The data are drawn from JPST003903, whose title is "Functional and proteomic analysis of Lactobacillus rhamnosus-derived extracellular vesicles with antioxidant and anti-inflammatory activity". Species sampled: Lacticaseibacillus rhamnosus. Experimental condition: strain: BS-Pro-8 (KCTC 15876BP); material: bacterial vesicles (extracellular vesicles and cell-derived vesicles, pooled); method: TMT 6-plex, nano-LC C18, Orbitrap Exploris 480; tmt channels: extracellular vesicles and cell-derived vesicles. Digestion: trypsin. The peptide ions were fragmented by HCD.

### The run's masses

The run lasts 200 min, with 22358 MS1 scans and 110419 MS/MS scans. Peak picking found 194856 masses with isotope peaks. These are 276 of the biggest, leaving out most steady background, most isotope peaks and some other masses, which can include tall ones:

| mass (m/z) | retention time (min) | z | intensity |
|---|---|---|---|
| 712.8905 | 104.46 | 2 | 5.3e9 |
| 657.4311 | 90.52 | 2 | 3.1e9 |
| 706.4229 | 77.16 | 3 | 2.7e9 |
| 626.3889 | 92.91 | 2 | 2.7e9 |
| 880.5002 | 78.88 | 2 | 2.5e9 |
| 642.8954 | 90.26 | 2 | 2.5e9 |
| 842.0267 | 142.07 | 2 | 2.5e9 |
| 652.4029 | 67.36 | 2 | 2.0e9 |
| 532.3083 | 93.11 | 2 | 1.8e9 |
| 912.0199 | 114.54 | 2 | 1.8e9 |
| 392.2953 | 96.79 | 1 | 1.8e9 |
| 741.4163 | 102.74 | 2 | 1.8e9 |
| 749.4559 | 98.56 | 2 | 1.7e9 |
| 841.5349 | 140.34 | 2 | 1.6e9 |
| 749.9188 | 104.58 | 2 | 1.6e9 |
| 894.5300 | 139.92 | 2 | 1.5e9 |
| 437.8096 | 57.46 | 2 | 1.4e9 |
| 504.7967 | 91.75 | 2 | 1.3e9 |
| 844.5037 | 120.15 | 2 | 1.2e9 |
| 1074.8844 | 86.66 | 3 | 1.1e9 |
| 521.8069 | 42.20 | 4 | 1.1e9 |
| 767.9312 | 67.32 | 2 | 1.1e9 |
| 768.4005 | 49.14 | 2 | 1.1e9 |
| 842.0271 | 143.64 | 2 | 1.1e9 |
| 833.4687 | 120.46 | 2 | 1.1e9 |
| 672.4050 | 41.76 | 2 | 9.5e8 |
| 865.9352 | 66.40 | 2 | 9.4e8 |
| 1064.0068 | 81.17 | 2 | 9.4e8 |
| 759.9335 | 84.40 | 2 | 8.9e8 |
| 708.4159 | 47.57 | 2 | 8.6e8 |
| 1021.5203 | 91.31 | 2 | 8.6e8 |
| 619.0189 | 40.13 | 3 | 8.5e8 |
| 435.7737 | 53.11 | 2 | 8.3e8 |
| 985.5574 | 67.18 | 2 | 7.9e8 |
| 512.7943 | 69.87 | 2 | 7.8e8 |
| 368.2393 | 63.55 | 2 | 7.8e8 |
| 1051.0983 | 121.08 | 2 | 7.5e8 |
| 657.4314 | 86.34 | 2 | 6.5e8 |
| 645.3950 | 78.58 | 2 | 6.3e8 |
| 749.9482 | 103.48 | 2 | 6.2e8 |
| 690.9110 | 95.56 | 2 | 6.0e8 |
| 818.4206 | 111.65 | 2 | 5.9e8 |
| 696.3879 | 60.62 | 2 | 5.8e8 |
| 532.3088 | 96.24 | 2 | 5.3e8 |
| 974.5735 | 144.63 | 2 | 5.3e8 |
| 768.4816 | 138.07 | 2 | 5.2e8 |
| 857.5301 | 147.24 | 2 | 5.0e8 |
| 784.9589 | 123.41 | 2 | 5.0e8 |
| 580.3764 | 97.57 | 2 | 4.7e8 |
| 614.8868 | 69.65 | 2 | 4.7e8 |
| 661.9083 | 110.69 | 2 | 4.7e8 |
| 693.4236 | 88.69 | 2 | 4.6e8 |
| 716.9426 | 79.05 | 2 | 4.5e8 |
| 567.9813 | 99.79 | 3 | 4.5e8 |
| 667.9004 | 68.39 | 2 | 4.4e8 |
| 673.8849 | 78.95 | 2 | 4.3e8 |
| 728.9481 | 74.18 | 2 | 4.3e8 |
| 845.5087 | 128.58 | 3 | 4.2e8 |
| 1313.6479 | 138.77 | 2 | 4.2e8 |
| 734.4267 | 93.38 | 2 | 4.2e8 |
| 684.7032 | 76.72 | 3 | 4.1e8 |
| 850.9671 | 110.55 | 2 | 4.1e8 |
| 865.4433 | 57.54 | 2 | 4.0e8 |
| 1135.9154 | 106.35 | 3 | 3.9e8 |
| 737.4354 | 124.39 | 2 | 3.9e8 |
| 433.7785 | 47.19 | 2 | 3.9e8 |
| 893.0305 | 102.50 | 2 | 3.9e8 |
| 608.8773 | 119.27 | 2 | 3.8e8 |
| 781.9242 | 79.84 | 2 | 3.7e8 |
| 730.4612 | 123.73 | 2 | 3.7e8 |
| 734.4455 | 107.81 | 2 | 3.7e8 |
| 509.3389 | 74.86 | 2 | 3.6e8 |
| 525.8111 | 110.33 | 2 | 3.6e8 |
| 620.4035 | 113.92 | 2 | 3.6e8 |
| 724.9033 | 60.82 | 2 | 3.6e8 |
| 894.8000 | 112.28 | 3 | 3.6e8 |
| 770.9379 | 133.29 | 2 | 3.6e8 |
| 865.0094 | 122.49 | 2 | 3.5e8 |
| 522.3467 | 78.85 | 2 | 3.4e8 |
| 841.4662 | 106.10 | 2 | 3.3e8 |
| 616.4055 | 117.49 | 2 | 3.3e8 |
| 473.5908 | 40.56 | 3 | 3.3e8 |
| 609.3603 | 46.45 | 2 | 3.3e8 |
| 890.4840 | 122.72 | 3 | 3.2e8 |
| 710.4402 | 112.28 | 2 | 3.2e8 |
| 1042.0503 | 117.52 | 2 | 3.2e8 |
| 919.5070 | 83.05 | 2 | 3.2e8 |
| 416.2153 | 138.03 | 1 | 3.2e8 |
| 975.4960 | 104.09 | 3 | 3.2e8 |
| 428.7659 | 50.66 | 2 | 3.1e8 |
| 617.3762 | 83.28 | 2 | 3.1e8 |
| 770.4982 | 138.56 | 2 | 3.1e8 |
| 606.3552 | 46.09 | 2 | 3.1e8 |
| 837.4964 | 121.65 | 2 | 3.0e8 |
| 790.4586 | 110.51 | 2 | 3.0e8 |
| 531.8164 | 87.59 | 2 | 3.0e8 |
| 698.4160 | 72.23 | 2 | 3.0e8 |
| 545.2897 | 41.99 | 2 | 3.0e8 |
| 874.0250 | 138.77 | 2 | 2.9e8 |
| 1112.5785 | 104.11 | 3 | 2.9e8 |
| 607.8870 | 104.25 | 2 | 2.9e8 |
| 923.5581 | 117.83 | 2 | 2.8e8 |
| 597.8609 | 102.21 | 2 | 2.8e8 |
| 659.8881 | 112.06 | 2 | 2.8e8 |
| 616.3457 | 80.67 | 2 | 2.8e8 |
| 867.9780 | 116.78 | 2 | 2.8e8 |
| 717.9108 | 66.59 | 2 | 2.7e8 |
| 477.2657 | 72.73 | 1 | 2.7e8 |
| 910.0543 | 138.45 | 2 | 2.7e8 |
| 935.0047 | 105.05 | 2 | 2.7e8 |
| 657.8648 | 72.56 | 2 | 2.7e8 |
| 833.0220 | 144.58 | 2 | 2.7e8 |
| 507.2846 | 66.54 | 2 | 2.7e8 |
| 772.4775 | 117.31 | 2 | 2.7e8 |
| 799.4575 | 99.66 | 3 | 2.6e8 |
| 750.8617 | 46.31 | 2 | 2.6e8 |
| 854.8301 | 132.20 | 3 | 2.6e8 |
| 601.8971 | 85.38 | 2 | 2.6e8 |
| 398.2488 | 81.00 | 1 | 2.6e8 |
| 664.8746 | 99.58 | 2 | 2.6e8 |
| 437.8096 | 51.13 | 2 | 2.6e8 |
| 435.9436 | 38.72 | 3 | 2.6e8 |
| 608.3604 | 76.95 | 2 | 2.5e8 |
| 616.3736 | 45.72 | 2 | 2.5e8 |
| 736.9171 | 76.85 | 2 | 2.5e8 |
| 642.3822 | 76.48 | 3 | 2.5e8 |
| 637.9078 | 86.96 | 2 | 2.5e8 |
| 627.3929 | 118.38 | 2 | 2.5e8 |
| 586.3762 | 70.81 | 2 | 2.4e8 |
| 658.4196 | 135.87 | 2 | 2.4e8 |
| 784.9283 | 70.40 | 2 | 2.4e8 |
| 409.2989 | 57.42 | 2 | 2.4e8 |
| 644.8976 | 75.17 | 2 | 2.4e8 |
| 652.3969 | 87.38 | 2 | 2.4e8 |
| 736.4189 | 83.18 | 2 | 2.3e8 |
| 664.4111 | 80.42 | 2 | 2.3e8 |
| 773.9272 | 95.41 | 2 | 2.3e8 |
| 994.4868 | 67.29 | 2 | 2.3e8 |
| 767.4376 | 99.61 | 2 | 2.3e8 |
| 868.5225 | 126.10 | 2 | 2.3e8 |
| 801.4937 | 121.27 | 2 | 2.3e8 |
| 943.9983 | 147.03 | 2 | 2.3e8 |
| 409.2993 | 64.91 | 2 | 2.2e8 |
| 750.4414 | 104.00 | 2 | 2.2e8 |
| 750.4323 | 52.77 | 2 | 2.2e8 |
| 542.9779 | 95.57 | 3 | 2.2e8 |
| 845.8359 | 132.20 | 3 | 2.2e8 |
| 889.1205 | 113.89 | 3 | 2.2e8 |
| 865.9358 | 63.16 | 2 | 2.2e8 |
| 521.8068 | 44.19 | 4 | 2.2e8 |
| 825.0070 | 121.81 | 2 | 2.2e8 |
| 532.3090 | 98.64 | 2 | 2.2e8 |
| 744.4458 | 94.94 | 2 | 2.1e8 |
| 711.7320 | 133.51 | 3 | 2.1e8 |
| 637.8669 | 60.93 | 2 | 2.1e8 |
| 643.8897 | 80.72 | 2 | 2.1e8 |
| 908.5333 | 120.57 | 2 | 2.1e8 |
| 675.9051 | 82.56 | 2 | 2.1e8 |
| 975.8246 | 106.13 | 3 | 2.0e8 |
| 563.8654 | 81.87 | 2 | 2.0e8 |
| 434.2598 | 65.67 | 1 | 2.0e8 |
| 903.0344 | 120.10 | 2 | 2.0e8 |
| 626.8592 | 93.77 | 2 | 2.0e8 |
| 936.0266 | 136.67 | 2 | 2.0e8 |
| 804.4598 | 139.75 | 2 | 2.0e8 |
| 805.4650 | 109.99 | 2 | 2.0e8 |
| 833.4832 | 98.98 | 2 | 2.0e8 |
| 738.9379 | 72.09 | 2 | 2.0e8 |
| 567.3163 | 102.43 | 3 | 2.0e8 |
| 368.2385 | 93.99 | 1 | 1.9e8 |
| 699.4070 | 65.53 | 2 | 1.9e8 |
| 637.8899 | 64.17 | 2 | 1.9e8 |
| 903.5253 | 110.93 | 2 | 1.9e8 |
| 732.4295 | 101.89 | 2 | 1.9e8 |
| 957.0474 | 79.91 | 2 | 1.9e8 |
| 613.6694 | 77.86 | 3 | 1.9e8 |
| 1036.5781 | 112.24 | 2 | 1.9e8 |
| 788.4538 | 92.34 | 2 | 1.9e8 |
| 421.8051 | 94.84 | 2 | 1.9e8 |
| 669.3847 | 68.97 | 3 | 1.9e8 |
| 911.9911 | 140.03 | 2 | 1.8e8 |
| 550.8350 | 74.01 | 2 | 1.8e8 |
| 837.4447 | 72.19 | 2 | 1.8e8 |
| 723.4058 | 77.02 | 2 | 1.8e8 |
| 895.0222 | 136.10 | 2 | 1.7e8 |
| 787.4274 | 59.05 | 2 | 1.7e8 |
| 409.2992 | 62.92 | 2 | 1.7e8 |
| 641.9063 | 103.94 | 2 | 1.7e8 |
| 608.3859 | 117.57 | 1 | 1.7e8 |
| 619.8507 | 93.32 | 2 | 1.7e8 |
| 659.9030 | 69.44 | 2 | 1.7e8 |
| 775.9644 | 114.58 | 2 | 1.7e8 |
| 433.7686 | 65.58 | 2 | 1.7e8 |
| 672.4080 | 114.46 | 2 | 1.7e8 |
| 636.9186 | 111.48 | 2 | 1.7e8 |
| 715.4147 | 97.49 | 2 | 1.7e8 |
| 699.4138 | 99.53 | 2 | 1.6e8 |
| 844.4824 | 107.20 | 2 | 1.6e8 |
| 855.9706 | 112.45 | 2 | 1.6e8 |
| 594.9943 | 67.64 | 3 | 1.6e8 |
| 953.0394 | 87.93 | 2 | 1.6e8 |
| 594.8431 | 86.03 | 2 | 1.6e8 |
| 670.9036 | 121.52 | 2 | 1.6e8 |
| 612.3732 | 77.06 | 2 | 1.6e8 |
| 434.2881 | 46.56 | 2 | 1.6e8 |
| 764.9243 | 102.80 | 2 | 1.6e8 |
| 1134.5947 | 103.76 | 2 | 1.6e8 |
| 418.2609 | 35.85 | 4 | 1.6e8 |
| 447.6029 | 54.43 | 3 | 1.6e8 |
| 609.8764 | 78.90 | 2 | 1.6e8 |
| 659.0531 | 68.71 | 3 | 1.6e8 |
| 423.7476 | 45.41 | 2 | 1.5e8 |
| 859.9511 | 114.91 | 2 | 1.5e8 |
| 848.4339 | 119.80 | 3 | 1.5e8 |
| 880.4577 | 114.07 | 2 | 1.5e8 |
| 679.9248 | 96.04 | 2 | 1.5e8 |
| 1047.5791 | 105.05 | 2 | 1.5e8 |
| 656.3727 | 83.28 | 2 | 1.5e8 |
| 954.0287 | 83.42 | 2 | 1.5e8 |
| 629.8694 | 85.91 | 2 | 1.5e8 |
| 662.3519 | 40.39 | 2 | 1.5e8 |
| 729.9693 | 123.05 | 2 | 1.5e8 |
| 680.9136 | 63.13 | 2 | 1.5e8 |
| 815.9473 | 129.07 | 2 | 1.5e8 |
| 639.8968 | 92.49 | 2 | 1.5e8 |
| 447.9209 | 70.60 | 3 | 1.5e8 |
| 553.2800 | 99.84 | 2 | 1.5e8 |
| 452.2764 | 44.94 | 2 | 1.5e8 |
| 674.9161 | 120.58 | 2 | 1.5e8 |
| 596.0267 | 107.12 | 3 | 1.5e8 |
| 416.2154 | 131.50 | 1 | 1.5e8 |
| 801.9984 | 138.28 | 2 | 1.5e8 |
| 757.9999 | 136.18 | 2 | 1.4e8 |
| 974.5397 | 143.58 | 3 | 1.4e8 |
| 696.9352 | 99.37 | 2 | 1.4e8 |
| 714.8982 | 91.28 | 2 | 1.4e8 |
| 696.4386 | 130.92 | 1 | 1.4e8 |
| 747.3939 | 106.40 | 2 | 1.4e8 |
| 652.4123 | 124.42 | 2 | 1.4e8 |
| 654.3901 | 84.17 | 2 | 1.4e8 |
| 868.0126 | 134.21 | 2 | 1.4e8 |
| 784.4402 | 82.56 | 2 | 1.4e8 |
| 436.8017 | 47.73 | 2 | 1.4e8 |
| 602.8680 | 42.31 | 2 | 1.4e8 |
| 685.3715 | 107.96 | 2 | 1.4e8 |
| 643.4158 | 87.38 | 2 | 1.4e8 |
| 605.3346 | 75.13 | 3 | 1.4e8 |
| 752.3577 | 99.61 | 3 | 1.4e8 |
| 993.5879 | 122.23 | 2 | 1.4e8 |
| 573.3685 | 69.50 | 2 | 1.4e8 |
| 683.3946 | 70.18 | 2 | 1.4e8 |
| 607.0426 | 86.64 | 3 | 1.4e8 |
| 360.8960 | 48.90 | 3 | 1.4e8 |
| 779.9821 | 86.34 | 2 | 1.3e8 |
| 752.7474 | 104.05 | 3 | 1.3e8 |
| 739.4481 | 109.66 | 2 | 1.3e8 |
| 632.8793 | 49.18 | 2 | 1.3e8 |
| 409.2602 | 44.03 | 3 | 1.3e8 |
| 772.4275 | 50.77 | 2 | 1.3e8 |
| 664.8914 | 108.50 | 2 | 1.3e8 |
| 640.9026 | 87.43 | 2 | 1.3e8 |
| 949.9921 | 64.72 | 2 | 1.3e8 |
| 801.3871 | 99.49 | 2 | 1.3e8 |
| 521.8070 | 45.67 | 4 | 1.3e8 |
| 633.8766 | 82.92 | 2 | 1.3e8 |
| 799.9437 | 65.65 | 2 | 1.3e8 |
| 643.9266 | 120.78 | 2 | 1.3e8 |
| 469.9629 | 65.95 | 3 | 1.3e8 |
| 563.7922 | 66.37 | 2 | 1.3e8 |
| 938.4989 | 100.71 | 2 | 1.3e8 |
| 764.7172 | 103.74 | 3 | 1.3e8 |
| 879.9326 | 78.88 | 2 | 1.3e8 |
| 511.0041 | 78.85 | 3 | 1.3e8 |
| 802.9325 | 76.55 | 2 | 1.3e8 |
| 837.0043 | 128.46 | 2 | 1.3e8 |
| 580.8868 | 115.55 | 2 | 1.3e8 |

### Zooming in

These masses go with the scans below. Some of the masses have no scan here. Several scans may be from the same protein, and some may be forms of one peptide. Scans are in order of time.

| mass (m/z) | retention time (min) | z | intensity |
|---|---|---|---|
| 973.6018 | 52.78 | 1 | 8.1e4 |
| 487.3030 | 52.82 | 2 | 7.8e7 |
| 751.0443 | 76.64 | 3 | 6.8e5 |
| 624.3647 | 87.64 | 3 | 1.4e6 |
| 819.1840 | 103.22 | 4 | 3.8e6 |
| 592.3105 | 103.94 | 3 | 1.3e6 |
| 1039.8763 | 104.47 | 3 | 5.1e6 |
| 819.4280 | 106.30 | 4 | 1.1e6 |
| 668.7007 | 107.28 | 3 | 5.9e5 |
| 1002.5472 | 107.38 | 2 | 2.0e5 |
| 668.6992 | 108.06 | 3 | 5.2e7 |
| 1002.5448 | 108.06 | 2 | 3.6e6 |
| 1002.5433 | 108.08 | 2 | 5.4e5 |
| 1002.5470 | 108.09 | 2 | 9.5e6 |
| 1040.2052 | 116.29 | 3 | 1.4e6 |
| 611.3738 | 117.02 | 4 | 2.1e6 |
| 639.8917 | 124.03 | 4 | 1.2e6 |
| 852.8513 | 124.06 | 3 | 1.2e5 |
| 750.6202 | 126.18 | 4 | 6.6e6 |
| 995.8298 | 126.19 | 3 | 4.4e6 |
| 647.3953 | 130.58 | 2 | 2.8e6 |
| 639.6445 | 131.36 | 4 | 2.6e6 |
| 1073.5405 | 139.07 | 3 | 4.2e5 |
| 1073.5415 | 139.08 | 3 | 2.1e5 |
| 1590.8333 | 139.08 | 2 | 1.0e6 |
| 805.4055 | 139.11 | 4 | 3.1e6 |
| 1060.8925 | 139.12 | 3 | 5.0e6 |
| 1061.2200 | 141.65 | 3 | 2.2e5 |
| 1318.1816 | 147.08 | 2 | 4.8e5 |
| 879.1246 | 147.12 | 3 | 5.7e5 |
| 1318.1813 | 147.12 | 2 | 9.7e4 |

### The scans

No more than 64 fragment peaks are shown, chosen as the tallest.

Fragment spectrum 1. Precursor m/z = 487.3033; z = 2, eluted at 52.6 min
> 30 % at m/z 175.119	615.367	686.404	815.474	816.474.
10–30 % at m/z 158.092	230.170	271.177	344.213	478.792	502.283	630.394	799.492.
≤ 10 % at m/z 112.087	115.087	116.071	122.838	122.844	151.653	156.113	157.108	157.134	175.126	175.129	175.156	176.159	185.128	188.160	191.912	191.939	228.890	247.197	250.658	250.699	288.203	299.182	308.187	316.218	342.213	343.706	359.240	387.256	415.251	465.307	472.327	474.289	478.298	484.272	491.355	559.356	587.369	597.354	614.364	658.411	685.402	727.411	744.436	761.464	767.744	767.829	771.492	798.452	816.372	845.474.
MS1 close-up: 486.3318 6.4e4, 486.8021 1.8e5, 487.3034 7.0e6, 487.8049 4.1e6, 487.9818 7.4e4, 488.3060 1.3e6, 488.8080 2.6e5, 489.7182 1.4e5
First choice: [TMT6plex]-NASLALR, 99%
Fragment ions:
175.119,y1
288.203,y2
359.240,y3
472.327,y4
559.356,y5
630.394,y6
344.213,b1
415.251,b2
502.283,b3
615.367,b4
686.404,b5
799.492,b6
157.108,y1-H2O
158.092,y1-NH3
271.177,y2-NH3
342.213,y3-NH3
484.272,b3-H2O
597.354,b4-H2O
316.218,a1
387.256,a2
474.289,a3
587.369,a4
658.411,a5
771.492,a6
478.298,precursor-H2O 2+
478.792,precursor-NH3 2+
157.134,internal LA-CO
185.128,internal LA
112.087,imm(R-NH3)
230.170,intact tag

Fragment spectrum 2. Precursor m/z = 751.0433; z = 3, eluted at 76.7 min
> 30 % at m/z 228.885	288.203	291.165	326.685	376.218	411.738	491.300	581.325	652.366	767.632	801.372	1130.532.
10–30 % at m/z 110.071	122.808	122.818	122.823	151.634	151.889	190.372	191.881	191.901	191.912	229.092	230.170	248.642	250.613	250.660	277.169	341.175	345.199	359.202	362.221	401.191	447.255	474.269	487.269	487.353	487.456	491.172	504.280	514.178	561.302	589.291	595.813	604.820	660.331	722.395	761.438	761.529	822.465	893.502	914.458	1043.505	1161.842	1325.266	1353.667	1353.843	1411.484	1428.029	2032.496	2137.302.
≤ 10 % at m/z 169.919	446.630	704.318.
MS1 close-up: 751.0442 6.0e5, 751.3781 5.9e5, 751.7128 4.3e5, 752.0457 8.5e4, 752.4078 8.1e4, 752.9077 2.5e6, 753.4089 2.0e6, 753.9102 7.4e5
First choice: [TMT6plex]-DVHAVAANNSEIPDDADLR, 99%
Fragment ions:
288.203,y2
474.269,y4
589.291,y5
704.318,y6
801.372,y7
401.191,y7 2+
914.458,y8
1043.505,y9
1130.532,y10
345.199,b1
581.325,b3
291.165,b3 2+
652.366,b4
326.685,b4 2+
376.218,b5 2+
822.465,b6
411.738,b6 2+
893.502,b7
447.255,b7 2+
504.280,b8 2+
561.302,b9 2+
604.820,b10 2+
595.813,b10-H2O 2+
660.331,b11-H2O 2+
229.092,internal NN
514.178,internal PDDAD
110.071,imm(H)
230.170,intact tag

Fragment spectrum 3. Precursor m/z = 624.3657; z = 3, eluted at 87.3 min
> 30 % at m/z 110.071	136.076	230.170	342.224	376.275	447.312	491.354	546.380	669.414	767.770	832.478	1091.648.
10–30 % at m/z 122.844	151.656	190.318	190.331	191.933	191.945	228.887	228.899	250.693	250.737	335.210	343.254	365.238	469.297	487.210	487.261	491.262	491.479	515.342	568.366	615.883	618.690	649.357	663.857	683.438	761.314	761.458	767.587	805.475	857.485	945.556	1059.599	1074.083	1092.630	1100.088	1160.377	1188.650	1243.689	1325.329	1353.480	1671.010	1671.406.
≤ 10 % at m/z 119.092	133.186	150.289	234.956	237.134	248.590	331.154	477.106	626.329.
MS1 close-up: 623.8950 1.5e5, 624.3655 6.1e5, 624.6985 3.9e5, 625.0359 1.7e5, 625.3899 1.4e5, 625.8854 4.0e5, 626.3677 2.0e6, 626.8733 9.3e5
First choice: [TMT6plex]-PAAVTYLNEHVAK[TMT6plex], 99%
Fragment ions:
376.275,y1
447.312,y2
546.380,y3
683.438,y4
342.224,y4 2+
469.297,b3
568.366,b4
669.414,b5
832.478,b6
945.556,b7
1059.599,b8
1188.650,b9
618.690,precursor-NH3 3+
237.134,internal HV
110.071,imm(H)
136.076,imm(Y)
230.170,intact tag

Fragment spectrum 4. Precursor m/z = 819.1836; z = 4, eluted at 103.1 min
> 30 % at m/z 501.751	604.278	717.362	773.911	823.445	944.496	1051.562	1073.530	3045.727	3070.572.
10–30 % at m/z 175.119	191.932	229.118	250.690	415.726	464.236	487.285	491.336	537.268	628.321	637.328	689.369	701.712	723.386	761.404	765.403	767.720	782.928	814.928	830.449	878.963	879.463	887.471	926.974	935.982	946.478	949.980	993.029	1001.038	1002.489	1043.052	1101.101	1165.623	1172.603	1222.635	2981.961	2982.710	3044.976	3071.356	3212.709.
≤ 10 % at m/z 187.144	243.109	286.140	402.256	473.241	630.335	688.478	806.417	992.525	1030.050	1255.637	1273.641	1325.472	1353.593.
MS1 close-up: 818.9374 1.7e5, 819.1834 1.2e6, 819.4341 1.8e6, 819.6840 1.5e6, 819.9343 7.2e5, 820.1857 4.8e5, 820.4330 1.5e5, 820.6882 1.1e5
First choice: [TMT6plex]-DDSGILDGAVTLNQVTSTPQNDDK[TMT6plex]RR, 99%
Fragment ions:
175.119,y1
688.478,y3
402.256,y4 2+
723.386,y10 2+
773.911,y11 2+
823.445,y12 2+
887.471,y13 2+
944.496,y14 2+
1001.038,y15 2+
1051.562,y16 2+
1101.101,y17 2+
1222.635,y20 2+
604.278,b4
717.362,b5
830.449,b6
1002.489,b8
1073.530,b9
1172.603,b10
1273.641,b11
765.403,y11-NH3 2+
878.963,y13-NH3 2+
935.982,y14-NH3 2+
992.525,y15-NH3 2+
1043.052,y16-NH3 2+
1255.637,b11-H2O
689.369,a5
814.928,precursor-NH3 4+
229.118,internal LD
243.109,internal NQ
286.140,internal LDG
879.463,y13-NH3 2+ isotope
993.029,y15-NH3 2+ isotope

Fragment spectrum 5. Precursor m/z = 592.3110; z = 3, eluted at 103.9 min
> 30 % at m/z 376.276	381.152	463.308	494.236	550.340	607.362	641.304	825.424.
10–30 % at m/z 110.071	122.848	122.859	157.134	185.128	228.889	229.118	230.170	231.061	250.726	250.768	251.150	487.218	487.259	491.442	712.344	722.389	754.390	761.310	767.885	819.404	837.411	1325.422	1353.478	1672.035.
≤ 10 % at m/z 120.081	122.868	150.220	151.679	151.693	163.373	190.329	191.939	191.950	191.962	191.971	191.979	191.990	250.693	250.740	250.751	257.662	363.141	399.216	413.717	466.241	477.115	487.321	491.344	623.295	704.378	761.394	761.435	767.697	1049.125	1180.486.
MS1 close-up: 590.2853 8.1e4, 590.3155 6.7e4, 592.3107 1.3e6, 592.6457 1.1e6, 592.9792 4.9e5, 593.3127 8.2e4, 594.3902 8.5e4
First choice: DQHLFLALDDGSSK[TMT6plex], 99%
Fragment ions:
376.276,y1
463.308,y2
550.340,y3
607.362,y4
722.389,y5
837.411,y6
381.152,b3
494.236,b4
641.304,b5
754.390,b6
825.424,b7
704.378,y5-H2O
819.404,y6-H2O
363.141,b3-H2O
623.295,b5-H2O
466.241,a4
157.134,internal LA-CO
185.128,internal LA
229.118,internal LD
231.061,internal DD
251.150,internal HL
110.071,imm(H)
120.081,imm(F)
230.170,intact tag

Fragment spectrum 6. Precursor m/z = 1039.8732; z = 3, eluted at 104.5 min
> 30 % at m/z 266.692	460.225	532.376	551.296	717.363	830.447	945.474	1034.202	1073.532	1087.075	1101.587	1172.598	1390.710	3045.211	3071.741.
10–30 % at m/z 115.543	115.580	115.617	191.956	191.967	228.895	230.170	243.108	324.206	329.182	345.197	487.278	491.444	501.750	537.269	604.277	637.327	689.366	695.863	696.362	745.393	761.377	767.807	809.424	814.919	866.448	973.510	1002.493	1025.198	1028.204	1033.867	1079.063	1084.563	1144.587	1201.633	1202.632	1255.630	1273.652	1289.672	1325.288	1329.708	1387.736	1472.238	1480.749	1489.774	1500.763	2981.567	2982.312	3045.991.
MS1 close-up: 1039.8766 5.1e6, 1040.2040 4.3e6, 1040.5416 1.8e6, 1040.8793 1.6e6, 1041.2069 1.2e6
Against scan 4, the neutral mass is about 156.11 Da lighter. Recurring here: that scan's b4, b5, b6, b8, b9, b10 and b11. Moved by the same mass, divided by the ion's charge: that scan's y3 to 532.376 (y2 here), y4 2+ to 324.206 (y3 2+ here), y11 2+ to 695.863 (y10 2+ here), y12 2+ to 745.393 (y11 2+ here), y13 2+ to 809.424 (y12 2+ here).
First choice: [TMT6plex]-DDSGILDGAVTLNQVTSTPQNDDK[TMT6plex]R, 99%
Fragment ions:
532.376,y2
266.692,y2 2+
324.206,y3 2+
1101.587,y7
551.296,y7 2+
1202.632,y8
1289.672,y9
1390.710,y10
695.863,y10 2+
1489.774,y11
745.393,y11 2+
809.424,y12 2+
866.448,y13 2+
973.510,y15 2+
1087.075,y18 2+
1144.587,y19 2+
1329.708,y23 2+
345.197,b1
460.225,b2
604.277,b4
717.363,b5
830.447,b6
945.474,b7
1002.493,b8
1073.532,b9
1172.598,b10
1273.652,b11
1500.763,b13
1472.238,b24 2+
1084.563,y7-NH3
1255.630,b11-H2O
689.366,a5
1033.867,precursor-H2O 3+
1034.202,precursor-NH3 3+
243.108,internal NQ
329.182,internal TLN
230.170,intact tag
696.362,y10 2+ isotope

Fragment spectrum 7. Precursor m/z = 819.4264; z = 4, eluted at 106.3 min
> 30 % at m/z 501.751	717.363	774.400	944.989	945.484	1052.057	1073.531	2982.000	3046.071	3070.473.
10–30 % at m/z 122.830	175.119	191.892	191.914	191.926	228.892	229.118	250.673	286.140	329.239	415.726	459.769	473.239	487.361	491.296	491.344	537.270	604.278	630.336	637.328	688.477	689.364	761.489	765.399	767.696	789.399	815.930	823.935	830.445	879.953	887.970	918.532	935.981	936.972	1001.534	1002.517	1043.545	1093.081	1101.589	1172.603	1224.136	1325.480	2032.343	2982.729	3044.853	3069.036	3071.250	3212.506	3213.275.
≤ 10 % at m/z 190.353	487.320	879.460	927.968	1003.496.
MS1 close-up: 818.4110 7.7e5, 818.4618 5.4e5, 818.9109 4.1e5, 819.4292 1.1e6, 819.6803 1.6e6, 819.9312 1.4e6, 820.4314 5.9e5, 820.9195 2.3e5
Compared with scan 4, this peptide measures about 0.97 Da heavier. Recurring here: that scan's b4, b5, b6, b9, b10, y1 and y3. Shifted by that mass, divided by the ion's charge: scan 4's y11 2+ to 774.400, y12 2+ to 823.935, y13 2+ to 887.970, y14 2+ to 944.989, y15 2+ to 1001.534.
First choice: [TMT6plex]-DDSGILDGAVTLNQVTSTPQN[Deamidated]DDK[TMT6plex]RR, 90%; or [TMT6plex]-DDSGILDGAVTLNQVTSTPQ[Deamidated]NDDK[TMT6plex]RR, 5%
Fragment ions for the leading candidate:
175.119,y1
688.477,y3
918.532,y5
459.769,y5 2+
774.400,y11 2+
823.935,y12 2+
887.970,y13 2+
944.989,y14 2+
630.336,y14 3+
1001.534,y15 2+
1052.057,y16 2+
1101.589,y17 2+
604.278,b4
717.363,b5
830.445,b6
945.484,b7
1073.531,b9
1172.603,b10
765.399,y11-H2O 2+
879.460,y13-NH3 2+
935.981,y14-H2O 2+
1043.545,y16-NH3 2+
1093.081,y17-NH3 2+
689.364,a5
229.118,internal LD
286.140,internal LDG

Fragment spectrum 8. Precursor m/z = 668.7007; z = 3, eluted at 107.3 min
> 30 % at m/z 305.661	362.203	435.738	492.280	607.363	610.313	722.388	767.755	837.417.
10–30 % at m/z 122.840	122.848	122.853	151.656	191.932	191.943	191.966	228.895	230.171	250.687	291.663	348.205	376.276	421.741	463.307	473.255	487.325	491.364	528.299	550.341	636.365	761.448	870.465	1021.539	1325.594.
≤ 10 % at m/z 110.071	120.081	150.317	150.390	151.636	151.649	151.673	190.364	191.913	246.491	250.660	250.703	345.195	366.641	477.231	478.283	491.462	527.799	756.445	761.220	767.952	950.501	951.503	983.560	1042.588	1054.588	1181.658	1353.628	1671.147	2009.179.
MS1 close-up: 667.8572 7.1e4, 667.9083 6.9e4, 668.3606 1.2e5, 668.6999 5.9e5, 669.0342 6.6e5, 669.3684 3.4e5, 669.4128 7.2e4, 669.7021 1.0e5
Against scan 5, this peptide measures about 229.17 Da heavier. Shared peaks include that scan's y1, y2, y3, y4, y5 and y6. Shifted by that mass: that scan's b3 to 610.313, b5 to 870.465, b6 to 983.560, b7 to 1054.588.
First choice: [TMT6plex]-DQHLFLALDDGSSK[TMT6plex], 99%
Fragment ions:
376.276,y1
463.307,y2
550.341,y3
607.363,y4
722.388,y5
837.417,y6
950.501,y7
1021.539,y8
345.195,b1
473.255,b2
610.313,b3
305.661,b3 2+
362.203,b4 2+
870.465,b5
435.738,b5 2+
983.560,b6
492.280,b6 2+
1054.588,b7
527.799,b7 2+
110.071,imm(H)
120.081,imm(F)
230.171,intact tag
951.503,y7 isotope

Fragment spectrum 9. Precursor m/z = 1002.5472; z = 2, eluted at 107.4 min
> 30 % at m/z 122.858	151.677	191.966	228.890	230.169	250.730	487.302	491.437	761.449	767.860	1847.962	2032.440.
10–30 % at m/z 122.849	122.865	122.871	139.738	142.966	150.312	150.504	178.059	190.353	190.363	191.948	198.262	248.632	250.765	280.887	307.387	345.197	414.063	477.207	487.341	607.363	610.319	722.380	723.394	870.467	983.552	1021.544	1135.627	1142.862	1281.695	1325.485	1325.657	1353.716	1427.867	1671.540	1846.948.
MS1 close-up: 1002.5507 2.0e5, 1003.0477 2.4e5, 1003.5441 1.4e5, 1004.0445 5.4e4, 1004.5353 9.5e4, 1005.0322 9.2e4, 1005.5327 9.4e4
The same neutral mass as scan 8, in a different charge state and at about the same time. Shared peaks include scan 8's b1, b3, b5, b6, y4, y5 and y8.
First choice: [TMT6plex]-DQHLFLALDDGSSK[TMT6plex], 99%
Fragment ions:
607.363,y4
722.380,y5
1021.544,y8
1281.695,y10
345.197,b1
610.319,b3
723.394,b4
870.467,b5
983.552,b6
230.169,intact tag

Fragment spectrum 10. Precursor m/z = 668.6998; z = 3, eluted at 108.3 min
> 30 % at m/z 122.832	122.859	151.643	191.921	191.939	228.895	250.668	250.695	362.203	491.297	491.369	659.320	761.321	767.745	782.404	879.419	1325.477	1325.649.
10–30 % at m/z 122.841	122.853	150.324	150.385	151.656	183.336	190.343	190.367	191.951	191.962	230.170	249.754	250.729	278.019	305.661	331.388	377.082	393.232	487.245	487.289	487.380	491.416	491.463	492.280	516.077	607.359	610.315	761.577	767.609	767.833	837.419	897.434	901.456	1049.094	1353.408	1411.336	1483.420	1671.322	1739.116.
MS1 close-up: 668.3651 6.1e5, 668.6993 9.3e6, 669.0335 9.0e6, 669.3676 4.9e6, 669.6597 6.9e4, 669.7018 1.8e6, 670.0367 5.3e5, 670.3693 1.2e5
Same precursor as scan 8. Recurring here: that scan's b3, b3 2+, b4 2+, b6 2+, y4 and y6.
First choice: [TMT6plex]-DQHLFLALDDGSSK[TMT6plex], 90%
Fragment ions:
607.359,y4
837.419,y6
610.315,b3
305.661,b3 2+
362.203,b4 2+
492.280,b6 2+
230.170,intact tag

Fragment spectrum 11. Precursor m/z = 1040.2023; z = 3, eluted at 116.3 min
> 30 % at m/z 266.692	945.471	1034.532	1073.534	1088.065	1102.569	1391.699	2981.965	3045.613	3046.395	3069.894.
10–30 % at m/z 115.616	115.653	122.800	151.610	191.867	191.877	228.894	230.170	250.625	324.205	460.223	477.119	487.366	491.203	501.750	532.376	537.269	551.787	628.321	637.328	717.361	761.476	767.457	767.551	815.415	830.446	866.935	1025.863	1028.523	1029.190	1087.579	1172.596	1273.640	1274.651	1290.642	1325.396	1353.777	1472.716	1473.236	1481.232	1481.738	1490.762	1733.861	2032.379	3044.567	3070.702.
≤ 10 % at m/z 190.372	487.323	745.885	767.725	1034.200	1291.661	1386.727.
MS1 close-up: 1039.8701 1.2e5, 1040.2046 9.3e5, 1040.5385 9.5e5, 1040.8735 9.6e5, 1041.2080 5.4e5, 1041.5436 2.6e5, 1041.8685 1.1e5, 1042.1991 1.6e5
Against scan 6, the neutral mass is about 0.99 Da heavier. Shared peaks include that scan's b6, b7, b9, b10, b11, y2, y2 2+ and y3 2+. Moved by the same mass, divided by the ion's charge: that scan's y7 to 1102.569, y7 2+ to 551.787, y9 to 1290.642, y10 to 1391.699, y11 to 1490.762.
First choice: [TMT6plex]-DDSGILDGAVTLNQVTSTPQN[Deamidated]DDK[TMT6plex]R, 65%; or [TMT6plex]-DDSGILDGAVTLNQVTSTPQ[Deamidated]NDDK[TMT6plex]R, 30%
Fragment ions for the leading candidate:
532.376,y2
266.692,y2 2+
324.205,y3 2+
1102.569,y7
551.787,y7 2+
1290.642,y9
1391.699,y10
1490.762,y11
745.885,y11 2+
866.935,y13 2+
460.223,b2
717.361,b5
830.446,b6
945.471,b7
1073.534,b9
1172.596,b10
1273.640,b11
1386.727,b12
1034.200,precursor-H2O 3+
1034.532,precursor-NH3 3+
230.170,intact tag
1274.651,b11 isotope

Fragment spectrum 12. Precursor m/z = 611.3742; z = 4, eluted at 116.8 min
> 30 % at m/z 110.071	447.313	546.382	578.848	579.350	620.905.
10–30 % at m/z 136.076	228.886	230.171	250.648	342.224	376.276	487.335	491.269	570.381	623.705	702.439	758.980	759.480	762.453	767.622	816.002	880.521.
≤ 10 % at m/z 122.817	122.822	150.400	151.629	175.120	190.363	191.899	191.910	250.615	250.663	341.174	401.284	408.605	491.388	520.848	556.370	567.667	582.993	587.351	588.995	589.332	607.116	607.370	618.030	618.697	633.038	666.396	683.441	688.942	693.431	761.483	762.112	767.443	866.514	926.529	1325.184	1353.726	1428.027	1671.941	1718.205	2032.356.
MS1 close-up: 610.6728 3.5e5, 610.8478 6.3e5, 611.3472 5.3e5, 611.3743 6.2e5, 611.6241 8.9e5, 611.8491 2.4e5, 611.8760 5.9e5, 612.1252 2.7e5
Compared with scan 3, this peptide measures about 571.39 Da heavier. The peaks in common include scan 3's y1, y2, y3, y4 and y4 2+.
First choice: [TMT6plex]-TIK[TMT6plex]PAAVTYLNEHVAK[TMT6plex], 99%
Fragment ions:
376.276,y1
447.313,y2
546.382,y3
683.441,y4
342.224,y4 2+
926.529,y6
401.284,b3 2+
520.848,b6 2+
570.381,b7 2+
620.905,b8 2+
702.439,b9 2+
758.980,b10 2+
816.002,b11 2+
880.521,b12 2+
633.038,b13 3+
693.431,b9-H2O 2+
607.116,precursor-NH3 4+
110.071,imm(H)
136.076,imm(Y)
230.171,intact tag
607.370,precursor-NH3 4+ isotope
759.480,b10 2+ isotope

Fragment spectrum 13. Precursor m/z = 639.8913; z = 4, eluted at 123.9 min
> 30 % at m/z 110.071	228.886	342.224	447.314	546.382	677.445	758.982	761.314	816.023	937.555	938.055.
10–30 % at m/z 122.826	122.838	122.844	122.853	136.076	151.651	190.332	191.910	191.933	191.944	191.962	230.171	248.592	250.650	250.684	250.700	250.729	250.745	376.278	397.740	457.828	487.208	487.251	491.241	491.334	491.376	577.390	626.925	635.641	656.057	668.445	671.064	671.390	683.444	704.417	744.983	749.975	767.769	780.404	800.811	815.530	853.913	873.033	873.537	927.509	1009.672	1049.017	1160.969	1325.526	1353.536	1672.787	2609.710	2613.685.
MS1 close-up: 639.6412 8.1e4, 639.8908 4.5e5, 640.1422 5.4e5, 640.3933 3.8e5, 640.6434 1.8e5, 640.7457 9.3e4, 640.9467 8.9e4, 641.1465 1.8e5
Compared with scan 12, the neutral mass is about 114.07 Da heavier. The peaks in common include that scan's y1, y2, y3, y4 and y4 2+. Moved by the same mass, divided by the ion's charge: scan 12's b11 2+ to 873.033 (b12 2+ here), b12 2+ to 937.555 (b13 2+ here), b13 3+ to 671.064 (b14 3+ here).
First choice: [TMT6plex]-ITIK[TMT6plex]PAAVTYLN[Deamidated]EHVAK[TMT6plex], 98%
Fragment ions:
376.278,y1
447.314,y2
546.382,y3
683.444,y4
342.224,y4 2+
927.509,y6
457.828,b4 2+
577.390,b7 2+
626.925,b8 2+
677.445,b9 2+
758.982,b10 2+
815.530,b11 2+
873.033,b12 2+
937.555,b13 2+
671.064,b14 3+
397.740,y5-H2O 2+
668.445,b9-H2O 2+
749.975,b10-H2O 2+
635.641,precursor-NH3 4+
110.071,imm(H)
136.076,imm(Y)
230.171,intact tag
938.055,b13 2+ isotope

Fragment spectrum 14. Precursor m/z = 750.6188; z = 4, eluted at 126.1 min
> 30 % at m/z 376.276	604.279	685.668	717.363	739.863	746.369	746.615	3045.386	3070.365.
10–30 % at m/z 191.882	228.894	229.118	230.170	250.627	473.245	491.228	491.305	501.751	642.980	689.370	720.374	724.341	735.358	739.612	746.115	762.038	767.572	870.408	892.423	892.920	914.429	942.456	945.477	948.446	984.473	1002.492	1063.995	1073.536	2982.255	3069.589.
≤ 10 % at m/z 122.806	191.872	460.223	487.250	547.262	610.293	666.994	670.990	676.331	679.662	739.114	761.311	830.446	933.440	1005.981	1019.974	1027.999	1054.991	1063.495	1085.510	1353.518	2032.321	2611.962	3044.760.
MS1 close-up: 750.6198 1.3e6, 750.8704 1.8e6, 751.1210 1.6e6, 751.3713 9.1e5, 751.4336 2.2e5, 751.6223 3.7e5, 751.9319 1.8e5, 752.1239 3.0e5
First choice: no reliable match

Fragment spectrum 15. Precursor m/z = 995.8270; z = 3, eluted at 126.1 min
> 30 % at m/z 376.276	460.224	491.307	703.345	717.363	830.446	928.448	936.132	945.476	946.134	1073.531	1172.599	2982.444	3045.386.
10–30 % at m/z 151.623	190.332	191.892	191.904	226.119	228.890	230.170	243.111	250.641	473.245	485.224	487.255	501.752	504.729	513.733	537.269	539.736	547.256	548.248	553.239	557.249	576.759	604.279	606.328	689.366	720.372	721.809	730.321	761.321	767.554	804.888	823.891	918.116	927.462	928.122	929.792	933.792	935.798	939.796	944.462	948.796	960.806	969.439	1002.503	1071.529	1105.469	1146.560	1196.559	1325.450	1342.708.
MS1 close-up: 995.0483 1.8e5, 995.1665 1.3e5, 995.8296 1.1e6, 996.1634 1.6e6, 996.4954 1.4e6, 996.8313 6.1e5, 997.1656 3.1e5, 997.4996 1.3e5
First choice: unidentified

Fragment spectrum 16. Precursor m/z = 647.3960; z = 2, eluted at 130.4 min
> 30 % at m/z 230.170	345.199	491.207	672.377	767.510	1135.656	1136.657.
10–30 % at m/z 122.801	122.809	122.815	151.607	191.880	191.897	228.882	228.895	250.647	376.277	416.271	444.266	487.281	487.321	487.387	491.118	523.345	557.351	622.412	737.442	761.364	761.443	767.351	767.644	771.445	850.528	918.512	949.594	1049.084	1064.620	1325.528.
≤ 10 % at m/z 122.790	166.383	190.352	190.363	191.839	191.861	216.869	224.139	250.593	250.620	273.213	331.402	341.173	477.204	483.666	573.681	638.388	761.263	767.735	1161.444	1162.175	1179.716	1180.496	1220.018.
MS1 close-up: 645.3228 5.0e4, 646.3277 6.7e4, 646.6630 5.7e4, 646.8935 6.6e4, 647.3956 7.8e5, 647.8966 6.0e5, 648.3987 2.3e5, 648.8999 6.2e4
First choice: [TMT6plex]-DVLDVFK[TMT6plex], 99%
Fragment ions:
376.277,y1
523.345,y2
622.412,y3
737.442,y4
850.528,y5
949.594,y6
345.199,b1
444.266,b2
557.351,b3
672.377,b4
771.445,b5
918.512,b6
416.271,a2
638.388,precursor-H2O 2+
230.170,intact tag

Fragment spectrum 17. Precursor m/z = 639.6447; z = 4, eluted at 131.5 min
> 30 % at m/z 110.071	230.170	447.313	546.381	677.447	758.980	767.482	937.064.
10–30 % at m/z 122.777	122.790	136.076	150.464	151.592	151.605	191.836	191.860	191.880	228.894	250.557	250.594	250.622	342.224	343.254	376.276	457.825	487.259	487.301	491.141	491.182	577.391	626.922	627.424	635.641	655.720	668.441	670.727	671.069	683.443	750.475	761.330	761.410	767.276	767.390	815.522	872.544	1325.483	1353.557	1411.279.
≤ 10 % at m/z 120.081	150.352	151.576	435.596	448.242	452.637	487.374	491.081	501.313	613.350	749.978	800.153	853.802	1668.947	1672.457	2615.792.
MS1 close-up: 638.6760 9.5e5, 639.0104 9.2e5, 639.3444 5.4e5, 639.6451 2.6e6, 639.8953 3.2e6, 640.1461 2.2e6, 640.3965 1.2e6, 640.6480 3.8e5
Against scan 13, this peptide measures about 0.99 Da lighter. Shared peaks include that scan's b9 2+, b10 2+, b11 2+, y1, y2, y3, y4 and y4 2+. Shifted by that mass, divided by the ion's charge: that scan's b12 2+ to 872.544, b13 2+ to 937.064, b14 3+ to 670.727.
First choice: [TMT6plex]-ITIK[TMT6plex]PAAVTYLNEHVAK[TMT6plex], 99%
Fragment ions:
376.276,y1
447.313,y2
546.381,y3
683.443,y4
342.224,y4 2+
343.254,b1
457.825,b4 2+
577.391,b7 2+
626.922,b8 2+
677.447,b9 2+
758.980,b10 2+
815.522,b11 2+
872.544,b12 2+
937.064,b13 2+
670.727,b14 3+
668.441,b9-H2O 2+
749.978,b10-H2O 2+
110.071,imm(H)
136.076,imm(Y)
230.170,intact tag
627.424,b8 2+ isotope
750.475,b10-H2O 2+ isotope

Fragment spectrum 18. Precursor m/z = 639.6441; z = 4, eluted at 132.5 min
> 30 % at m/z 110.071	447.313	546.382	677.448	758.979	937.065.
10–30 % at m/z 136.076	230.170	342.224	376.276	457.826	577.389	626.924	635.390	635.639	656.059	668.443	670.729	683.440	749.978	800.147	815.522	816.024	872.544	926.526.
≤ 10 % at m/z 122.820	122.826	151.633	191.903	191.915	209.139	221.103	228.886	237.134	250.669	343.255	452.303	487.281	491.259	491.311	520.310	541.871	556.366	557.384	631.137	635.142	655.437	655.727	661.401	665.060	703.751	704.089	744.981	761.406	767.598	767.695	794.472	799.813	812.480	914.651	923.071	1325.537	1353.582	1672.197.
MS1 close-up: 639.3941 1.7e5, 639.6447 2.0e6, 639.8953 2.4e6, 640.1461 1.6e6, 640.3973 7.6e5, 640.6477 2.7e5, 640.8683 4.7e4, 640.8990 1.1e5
The same precursor as scan 17. Shared peaks include scan 17's b12 2+, b13 2+, b14 3+, y1, y2, y3, y4 and y4 2+.
First choice: [TMT6plex]-ITIK[TMT6plex]PAAVTYLNEHVAK[TMT6plex], 99%
Fragment ions:
376.276,y1
447.313,y2
546.382,y3
683.440,y4
342.224,y4 2+
812.480,y5
926.526,y6
520.310,y7 2+
343.255,b1
557.384,b3
914.651,b4
457.826,b4 2+
541.871,b6 2+
577.389,b7 2+
626.924,b8 2+
677.448,b9 2+
758.979,b10 2+
815.522,b11 2+
872.544,b12 2+
937.065,b13 2+
670.729,b14 3+
703.751,b15 3+
794.472,y5-H2O
668.443,b9-H2O 2+
749.978,b10-H2O 2+
635.142,precursor-H2O 4+
635.390,precursor-NH3 4+
209.139,internal HV-CO
237.134,internal HV
110.071,imm(H)
136.076,imm(Y)
230.170,intact tag
635.639,precursor-NH3 4+ isotope
704.089,b15 3+ isotope
816.024,b11 2+ isotope

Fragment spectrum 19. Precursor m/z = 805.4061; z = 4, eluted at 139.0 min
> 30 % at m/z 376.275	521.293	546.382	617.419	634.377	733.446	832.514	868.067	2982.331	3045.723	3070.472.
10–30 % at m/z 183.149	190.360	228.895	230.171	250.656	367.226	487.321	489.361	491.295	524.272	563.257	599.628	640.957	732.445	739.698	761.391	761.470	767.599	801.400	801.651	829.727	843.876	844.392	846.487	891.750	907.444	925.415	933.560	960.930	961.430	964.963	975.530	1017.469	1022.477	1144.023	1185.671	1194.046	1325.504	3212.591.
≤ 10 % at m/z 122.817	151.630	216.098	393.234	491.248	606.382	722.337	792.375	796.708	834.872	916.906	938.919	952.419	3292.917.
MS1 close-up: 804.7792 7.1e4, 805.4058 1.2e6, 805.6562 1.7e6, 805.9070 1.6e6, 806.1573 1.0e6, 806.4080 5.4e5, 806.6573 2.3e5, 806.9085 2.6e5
First choice: [TMT6plex]-YQIVVTNQDDQDYALPLENDAGLK[TMT6plex], carrying a calcium ion in place of two protons (+37.947 Da) at an undetermined site, 90%
Fragment ions:
376.275,y1
489.361,y2
546.382,y3
617.419,y4
732.445,y5
846.487,y6
975.530,y7
1185.671,y9
907.444,y14 2+
964.963,y15 2+
1022.477,y16 2+
1194.046,y19 2+
393.234,b1
521.293,b2
634.377,b3
733.446,b4
832.514,b5
933.560,b6
606.382,a3
216.098,internal TN
230.171,intact tag

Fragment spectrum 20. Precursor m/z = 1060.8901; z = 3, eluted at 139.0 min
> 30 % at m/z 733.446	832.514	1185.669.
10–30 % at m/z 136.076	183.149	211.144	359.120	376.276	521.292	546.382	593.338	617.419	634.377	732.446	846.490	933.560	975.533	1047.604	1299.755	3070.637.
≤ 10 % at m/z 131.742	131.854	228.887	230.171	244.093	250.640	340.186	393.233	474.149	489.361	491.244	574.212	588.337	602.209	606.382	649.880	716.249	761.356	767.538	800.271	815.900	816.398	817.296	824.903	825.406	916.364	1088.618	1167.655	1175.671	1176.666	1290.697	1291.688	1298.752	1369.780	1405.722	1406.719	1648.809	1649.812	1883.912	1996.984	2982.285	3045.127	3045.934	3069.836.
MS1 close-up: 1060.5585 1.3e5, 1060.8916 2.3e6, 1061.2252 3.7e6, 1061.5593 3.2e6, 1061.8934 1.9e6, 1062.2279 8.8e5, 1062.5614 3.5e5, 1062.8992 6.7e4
Compared with scan 19, the neutral mass is about 37.95 Da lighter. Shared peaks include scan 19's y1, y2, y3, y4, y5, y6, y7 and y9.
First choice: [TMT6plex]-YQIVVTNQDDQDYALPLENDAGLK[TMT6plex], 99%
Fragment ions:
376.276,y1
489.361,y2
546.382,y3
617.419,y4
732.446,y5
846.490,y6
975.533,y7
1088.618,y8
1185.669,y9
593.338,y9 2+
1298.752,y10
649.880,y10 2+
1369.780,y11
393.233,b1
521.292,b2
634.377,b3
733.446,b4
832.514,b5
933.560,b6
1047.604,b7
1175.671,b8
1290.697,b9
1405.722,b10
1648.809,b12
1167.655,y9-H2O
606.382,a3
183.149,internal LP-CO
211.144,internal LP
244.093,internal QD
340.186,internal PLE
359.120,internal QDD
474.149,internal DDQD
136.076,imm(Y)
230.171,intact tag
1176.666,b8 isotope
1299.755,y10 isotope
1406.719,b10 isotope
1649.812,b12 isotope

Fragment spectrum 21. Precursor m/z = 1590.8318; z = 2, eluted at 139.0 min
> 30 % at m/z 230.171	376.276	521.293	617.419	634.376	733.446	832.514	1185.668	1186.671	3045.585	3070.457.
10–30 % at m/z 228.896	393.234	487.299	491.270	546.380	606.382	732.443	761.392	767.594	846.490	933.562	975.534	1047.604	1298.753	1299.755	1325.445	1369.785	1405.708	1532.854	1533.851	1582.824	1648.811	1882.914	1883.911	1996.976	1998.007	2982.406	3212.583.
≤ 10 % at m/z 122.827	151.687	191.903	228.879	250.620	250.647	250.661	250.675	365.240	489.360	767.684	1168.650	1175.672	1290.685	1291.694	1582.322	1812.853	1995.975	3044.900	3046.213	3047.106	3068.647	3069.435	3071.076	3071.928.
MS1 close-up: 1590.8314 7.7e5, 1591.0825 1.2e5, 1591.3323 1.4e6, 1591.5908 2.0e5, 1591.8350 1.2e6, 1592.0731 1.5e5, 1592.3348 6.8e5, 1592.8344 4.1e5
Same neutral mass as scan 20, at another charge and at about the same time. Recurring here: that scan's y3, y4, y5, y6, y7, y9, y10 and y11.
First choice: [TMT6plex]-YQIVVTNQDDQDYALPLENDAGLK[TMT6plex], 99%
Fragment ions:
376.276,y1
489.360,y2
546.380,y3
617.419,y4
732.443,y5
846.490,y6
975.534,y7
1185.668,y9
1298.753,y10
1369.785,y11
1532.854,y12
393.234,b1
521.293,b2
634.376,b3
733.446,b4
832.514,b5
933.562,b6
1047.604,b7
1175.672,b8
1290.685,b9
1405.708,b10
1648.811,b12
1882.914,b14
1995.975,b15
1168.650,y9-NH3
365.240,a1
606.382,a3
1582.322,precursor-NH3 2+
230.171,intact tag
1186.671,y9 isotope
1291.694,b9 isotope
1299.755,y10 isotope
1533.851,y12 isotope
1582.824,precursor-NH3 2+ isotope
1883.911,b14 isotope

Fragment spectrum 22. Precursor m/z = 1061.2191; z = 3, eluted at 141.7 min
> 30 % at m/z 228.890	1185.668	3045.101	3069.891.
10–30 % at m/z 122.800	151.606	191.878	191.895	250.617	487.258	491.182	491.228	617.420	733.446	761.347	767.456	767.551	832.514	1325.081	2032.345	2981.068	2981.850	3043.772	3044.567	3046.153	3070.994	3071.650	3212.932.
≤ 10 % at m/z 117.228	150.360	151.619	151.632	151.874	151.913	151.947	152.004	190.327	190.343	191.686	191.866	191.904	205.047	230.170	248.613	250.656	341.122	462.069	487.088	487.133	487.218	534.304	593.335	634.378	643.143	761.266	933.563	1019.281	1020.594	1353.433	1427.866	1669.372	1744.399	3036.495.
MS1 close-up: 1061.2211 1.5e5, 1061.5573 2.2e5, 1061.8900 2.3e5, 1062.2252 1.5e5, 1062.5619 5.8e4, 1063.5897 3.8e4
First choice: [TMT6plex]-YQIVVTNQDDQDYALPLENDAGLK[TMT6plex] via the M+1 peak, 40%; or [TMT6plex]-YQIVVTN[Deamidated]QDDQDYALPLENDAGLK[TMT6plex], 30%; or [TMT6plex]-YQIVVTNQDDQ[Deamidated]DYALPLENDAGLK[TMT6plex], 10%; or [TMT6plex]-YQIVVTNQ[Deamidated]DDQDYALPLENDAGLK[TMT6plex], 10%
Fragment ions for the leading candidate:
617.420,y4
1185.668,y9
593.335,y9 2+
634.378,b3
733.446,b4
832.514,b5
933.563,b6
230.170,intact tag

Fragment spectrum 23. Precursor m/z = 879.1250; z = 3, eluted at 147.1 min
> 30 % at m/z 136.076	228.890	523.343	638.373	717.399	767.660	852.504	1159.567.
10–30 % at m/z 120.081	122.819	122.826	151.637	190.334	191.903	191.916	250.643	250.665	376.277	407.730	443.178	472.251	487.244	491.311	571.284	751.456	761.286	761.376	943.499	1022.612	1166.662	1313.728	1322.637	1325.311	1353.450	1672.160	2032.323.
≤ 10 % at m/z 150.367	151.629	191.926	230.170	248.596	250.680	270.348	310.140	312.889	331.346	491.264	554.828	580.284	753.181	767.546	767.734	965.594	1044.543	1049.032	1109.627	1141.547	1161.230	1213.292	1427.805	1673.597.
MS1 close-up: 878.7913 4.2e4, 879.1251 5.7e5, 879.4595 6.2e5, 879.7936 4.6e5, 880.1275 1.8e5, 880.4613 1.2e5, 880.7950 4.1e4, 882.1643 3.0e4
First choice: [TMT6plex]-LTTGDPETDYFGSGLTLDFK[TMT6plex], 99%
Fragment ions:
376.277,y1
523.343,y2
638.373,y3
751.456,y4
852.504,y5
965.594,y6
1022.612,y7
1166.662,y9
1313.728,y10
717.399,b5
943.499,b7
1044.543,b8
1159.567,b9
1322.637,b10
1141.547,b9-H2O
443.178,internal DPET
120.081,imm(F)
136.076,imm(Y)
230.170,intact tag

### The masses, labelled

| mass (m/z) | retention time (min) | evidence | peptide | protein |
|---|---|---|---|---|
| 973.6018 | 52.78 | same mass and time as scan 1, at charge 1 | [TMT6plex]-NASLALR | Iron-sulfur cluster biosynthesis family protein (A0A2A5L652) |
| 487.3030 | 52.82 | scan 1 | [TMT6plex]-NASLALR | Iron-sulfur cluster biosynthesis family protein (A0A2A5L652) |
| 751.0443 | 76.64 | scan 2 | [TMT6plex]-DVHAVAANNSEIPDDADLR | ArsR family transcriptional regulator (A0AAX0K5G9) |
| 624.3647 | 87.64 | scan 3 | [TMT6plex]-PAAVTYLNEHVAK[TMT6plex] | Iron-sulfur cluster biosynthesis family protein (A0A2A5L652) |
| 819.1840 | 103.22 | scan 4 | [TMT6plex]-DDSGILDGAVTLNQVTSTPQNDDK[TMT6plex]RR | Iron-sulfur cluster biosynthesis family protein (A0A2A5L652) |
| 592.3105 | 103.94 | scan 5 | DQHLFLALDDGSSK[TMT6plex] | Iron-sulfur cluster biosynthesis family protein (A0A2A5L652) |
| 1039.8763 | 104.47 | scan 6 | [TMT6plex]-DDSGILDGAVTLNQVTSTPQNDDK[TMT6plex]R | Iron-sulfur cluster biosynthesis family protein (A0A2A5L652) |
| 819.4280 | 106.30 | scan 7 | [TMT6plex]-DDSGILDGAVTLNQVTSTPQN[Deamidated]DDK[TMT6plex]RR (site uncertain) | Iron-sulfur cluster biosynthesis family protein (A0A2A5L652) |
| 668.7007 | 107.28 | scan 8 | [TMT6plex]-DQHLFLALDDGSSK[TMT6plex] | Iron-sulfur cluster biosynthesis family protein (A0A2A5L652) |
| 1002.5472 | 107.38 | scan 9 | [TMT6plex]-DQHLFLALDDGSSK[TMT6plex] | Iron-sulfur cluster biosynthesis family protein (A0A2A5L652) |
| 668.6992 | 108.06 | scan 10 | [TMT6plex]-DQHLFLALDDGSSK[TMT6plex] | Iron-sulfur cluster biosynthesis family protein (A0A2A5L652) |
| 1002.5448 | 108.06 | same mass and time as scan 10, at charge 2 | [TMT6plex]-DQHLFLALDDGSSK[TMT6plex] | Iron-sulfur cluster biosynthesis family protein (A0A2A5L652) |
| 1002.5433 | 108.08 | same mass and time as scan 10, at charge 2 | [TMT6plex]-DQHLFLALDDGSSK[TMT6plex] | Iron-sulfur cluster biosynthesis family protein (A0A2A5L652) |
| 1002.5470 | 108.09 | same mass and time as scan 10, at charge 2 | [TMT6plex]-DQHLFLALDDGSSK[TMT6plex] | Iron-sulfur cluster biosynthesis family protein (A0A2A5L652) |
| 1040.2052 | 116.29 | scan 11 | [TMT6plex]-DDSGILDGAVTLNQVTSTPQN[Deamidated]DDK[TMT6plex]R (site uncertain) | Iron-sulfur cluster biosynthesis family protein (A0A2A5L652) |
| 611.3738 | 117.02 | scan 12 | [TMT6plex]-TIK[TMT6plex]PAAVTYLNEHVAK[TMT6plex] | Iron-sulfur cluster biosynthesis family protein (A0A2A5L652) |
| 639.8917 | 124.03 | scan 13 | [TMT6plex]-ITIK[TMT6plex]PAAVTYLN[Deamidated]EHVAK[TMT6plex] | Iron-sulfur cluster biosynthesis family protein (A0A2A5L652) |
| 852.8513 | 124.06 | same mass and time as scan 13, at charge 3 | [TMT6plex]-ITIK[TMT6plex]PAAVTYLN[Deamidated]EHVAK[TMT6plex] | Iron-sulfur cluster biosynthesis family protein (A0A2A5L652) |
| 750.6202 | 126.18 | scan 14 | not assigned | - |
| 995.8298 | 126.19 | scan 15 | not assigned | - |
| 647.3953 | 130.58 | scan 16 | [TMT6plex]-DVLDVFK[TMT6plex] | ArsR family transcriptional regulator (A0AAX0K5G9) |
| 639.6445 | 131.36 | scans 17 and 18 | [TMT6plex]-ITIK[TMT6plex]PAAVTYLNEHVAK[TMT6plex] | Iron-sulfur cluster biosynthesis family protein (A0A2A5L652) |
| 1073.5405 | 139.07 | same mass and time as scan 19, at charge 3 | [TMT6plex]-YQIVVTNQDDQDYALPLENDAGLK[TMT6plex] with a calcium ion in place of two protons (+37.947 Da); the site is not settled | Iron-sulfur cluster biosynthesis family protein (A0A2A5L652) |
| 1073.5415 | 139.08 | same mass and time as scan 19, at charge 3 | [TMT6plex]-YQIVVTNQDDQDYALPLENDAGLK[TMT6plex] with a calcium ion in place of two protons (+37.947 Da); the site is not settled | Iron-sulfur cluster biosynthesis family protein (A0A2A5L652) |
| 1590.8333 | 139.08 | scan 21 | [TMT6plex]-YQIVVTNQDDQDYALPLENDAGLK[TMT6plex] | Iron-sulfur cluster biosynthesis family protein (A0A2A5L652) |
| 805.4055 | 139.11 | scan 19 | [TMT6plex]-YQIVVTNQDDQDYALPLENDAGLK[TMT6plex] and a calcium ion in place of two protons (+37.947 Da), position not fixed by the fragments | Iron-sulfur cluster biosynthesis family protein (A0A2A5L652) |
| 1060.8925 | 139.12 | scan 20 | [TMT6plex]-YQIVVTNQDDQDYALPLENDAGLK[TMT6plex] | Iron-sulfur cluster biosynthesis family protein (A0A2A5L652) |
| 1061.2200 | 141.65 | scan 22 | [TMT6plex]-YQIVVTNQDDQDYALPLENDAGLK[TMT6plex] via the M+1 peak (uncertain) | Iron-sulfur cluster biosynthesis family protein (A0A2A5L652) |
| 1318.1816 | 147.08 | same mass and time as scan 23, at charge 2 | [TMT6plex]-LTTGDPETDYFGSGLTLDFK[TMT6plex] | Iron-sulfur cluster biosynthesis family protein (A0A2A5L652) |
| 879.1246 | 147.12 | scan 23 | [TMT6plex]-LTTGDPETDYFGSGLTLDFK[TMT6plex] | Iron-sulfur cluster biosynthesis family protein (A0A2A5L652) |
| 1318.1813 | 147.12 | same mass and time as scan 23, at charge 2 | [TMT6plex]-LTTGDPETDYFGSGLTLDFK[TMT6plex] | Iron-sulfur cluster biosynthesis family protein (A0A2A5L652) |

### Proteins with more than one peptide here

- Scans 1, 3, 4, 5, 6, 7, 8, 9, 10, 11, 12, 13, 17, 18, 19, 20, 21, 22 and 23: 9 peptides of Iron-sulfur cluster biosynthesis family protein (BWR10_13745, A0A2A5L652). These scans cover residues 3-33 and 47-123 of its 134 residues.
- Scans 2 and 16: 2 peptides of ArsR family transcriptional regulator (BWR10_00655, A0AAX0K5G9). These scans cover residues 5-30 of its 114 residues.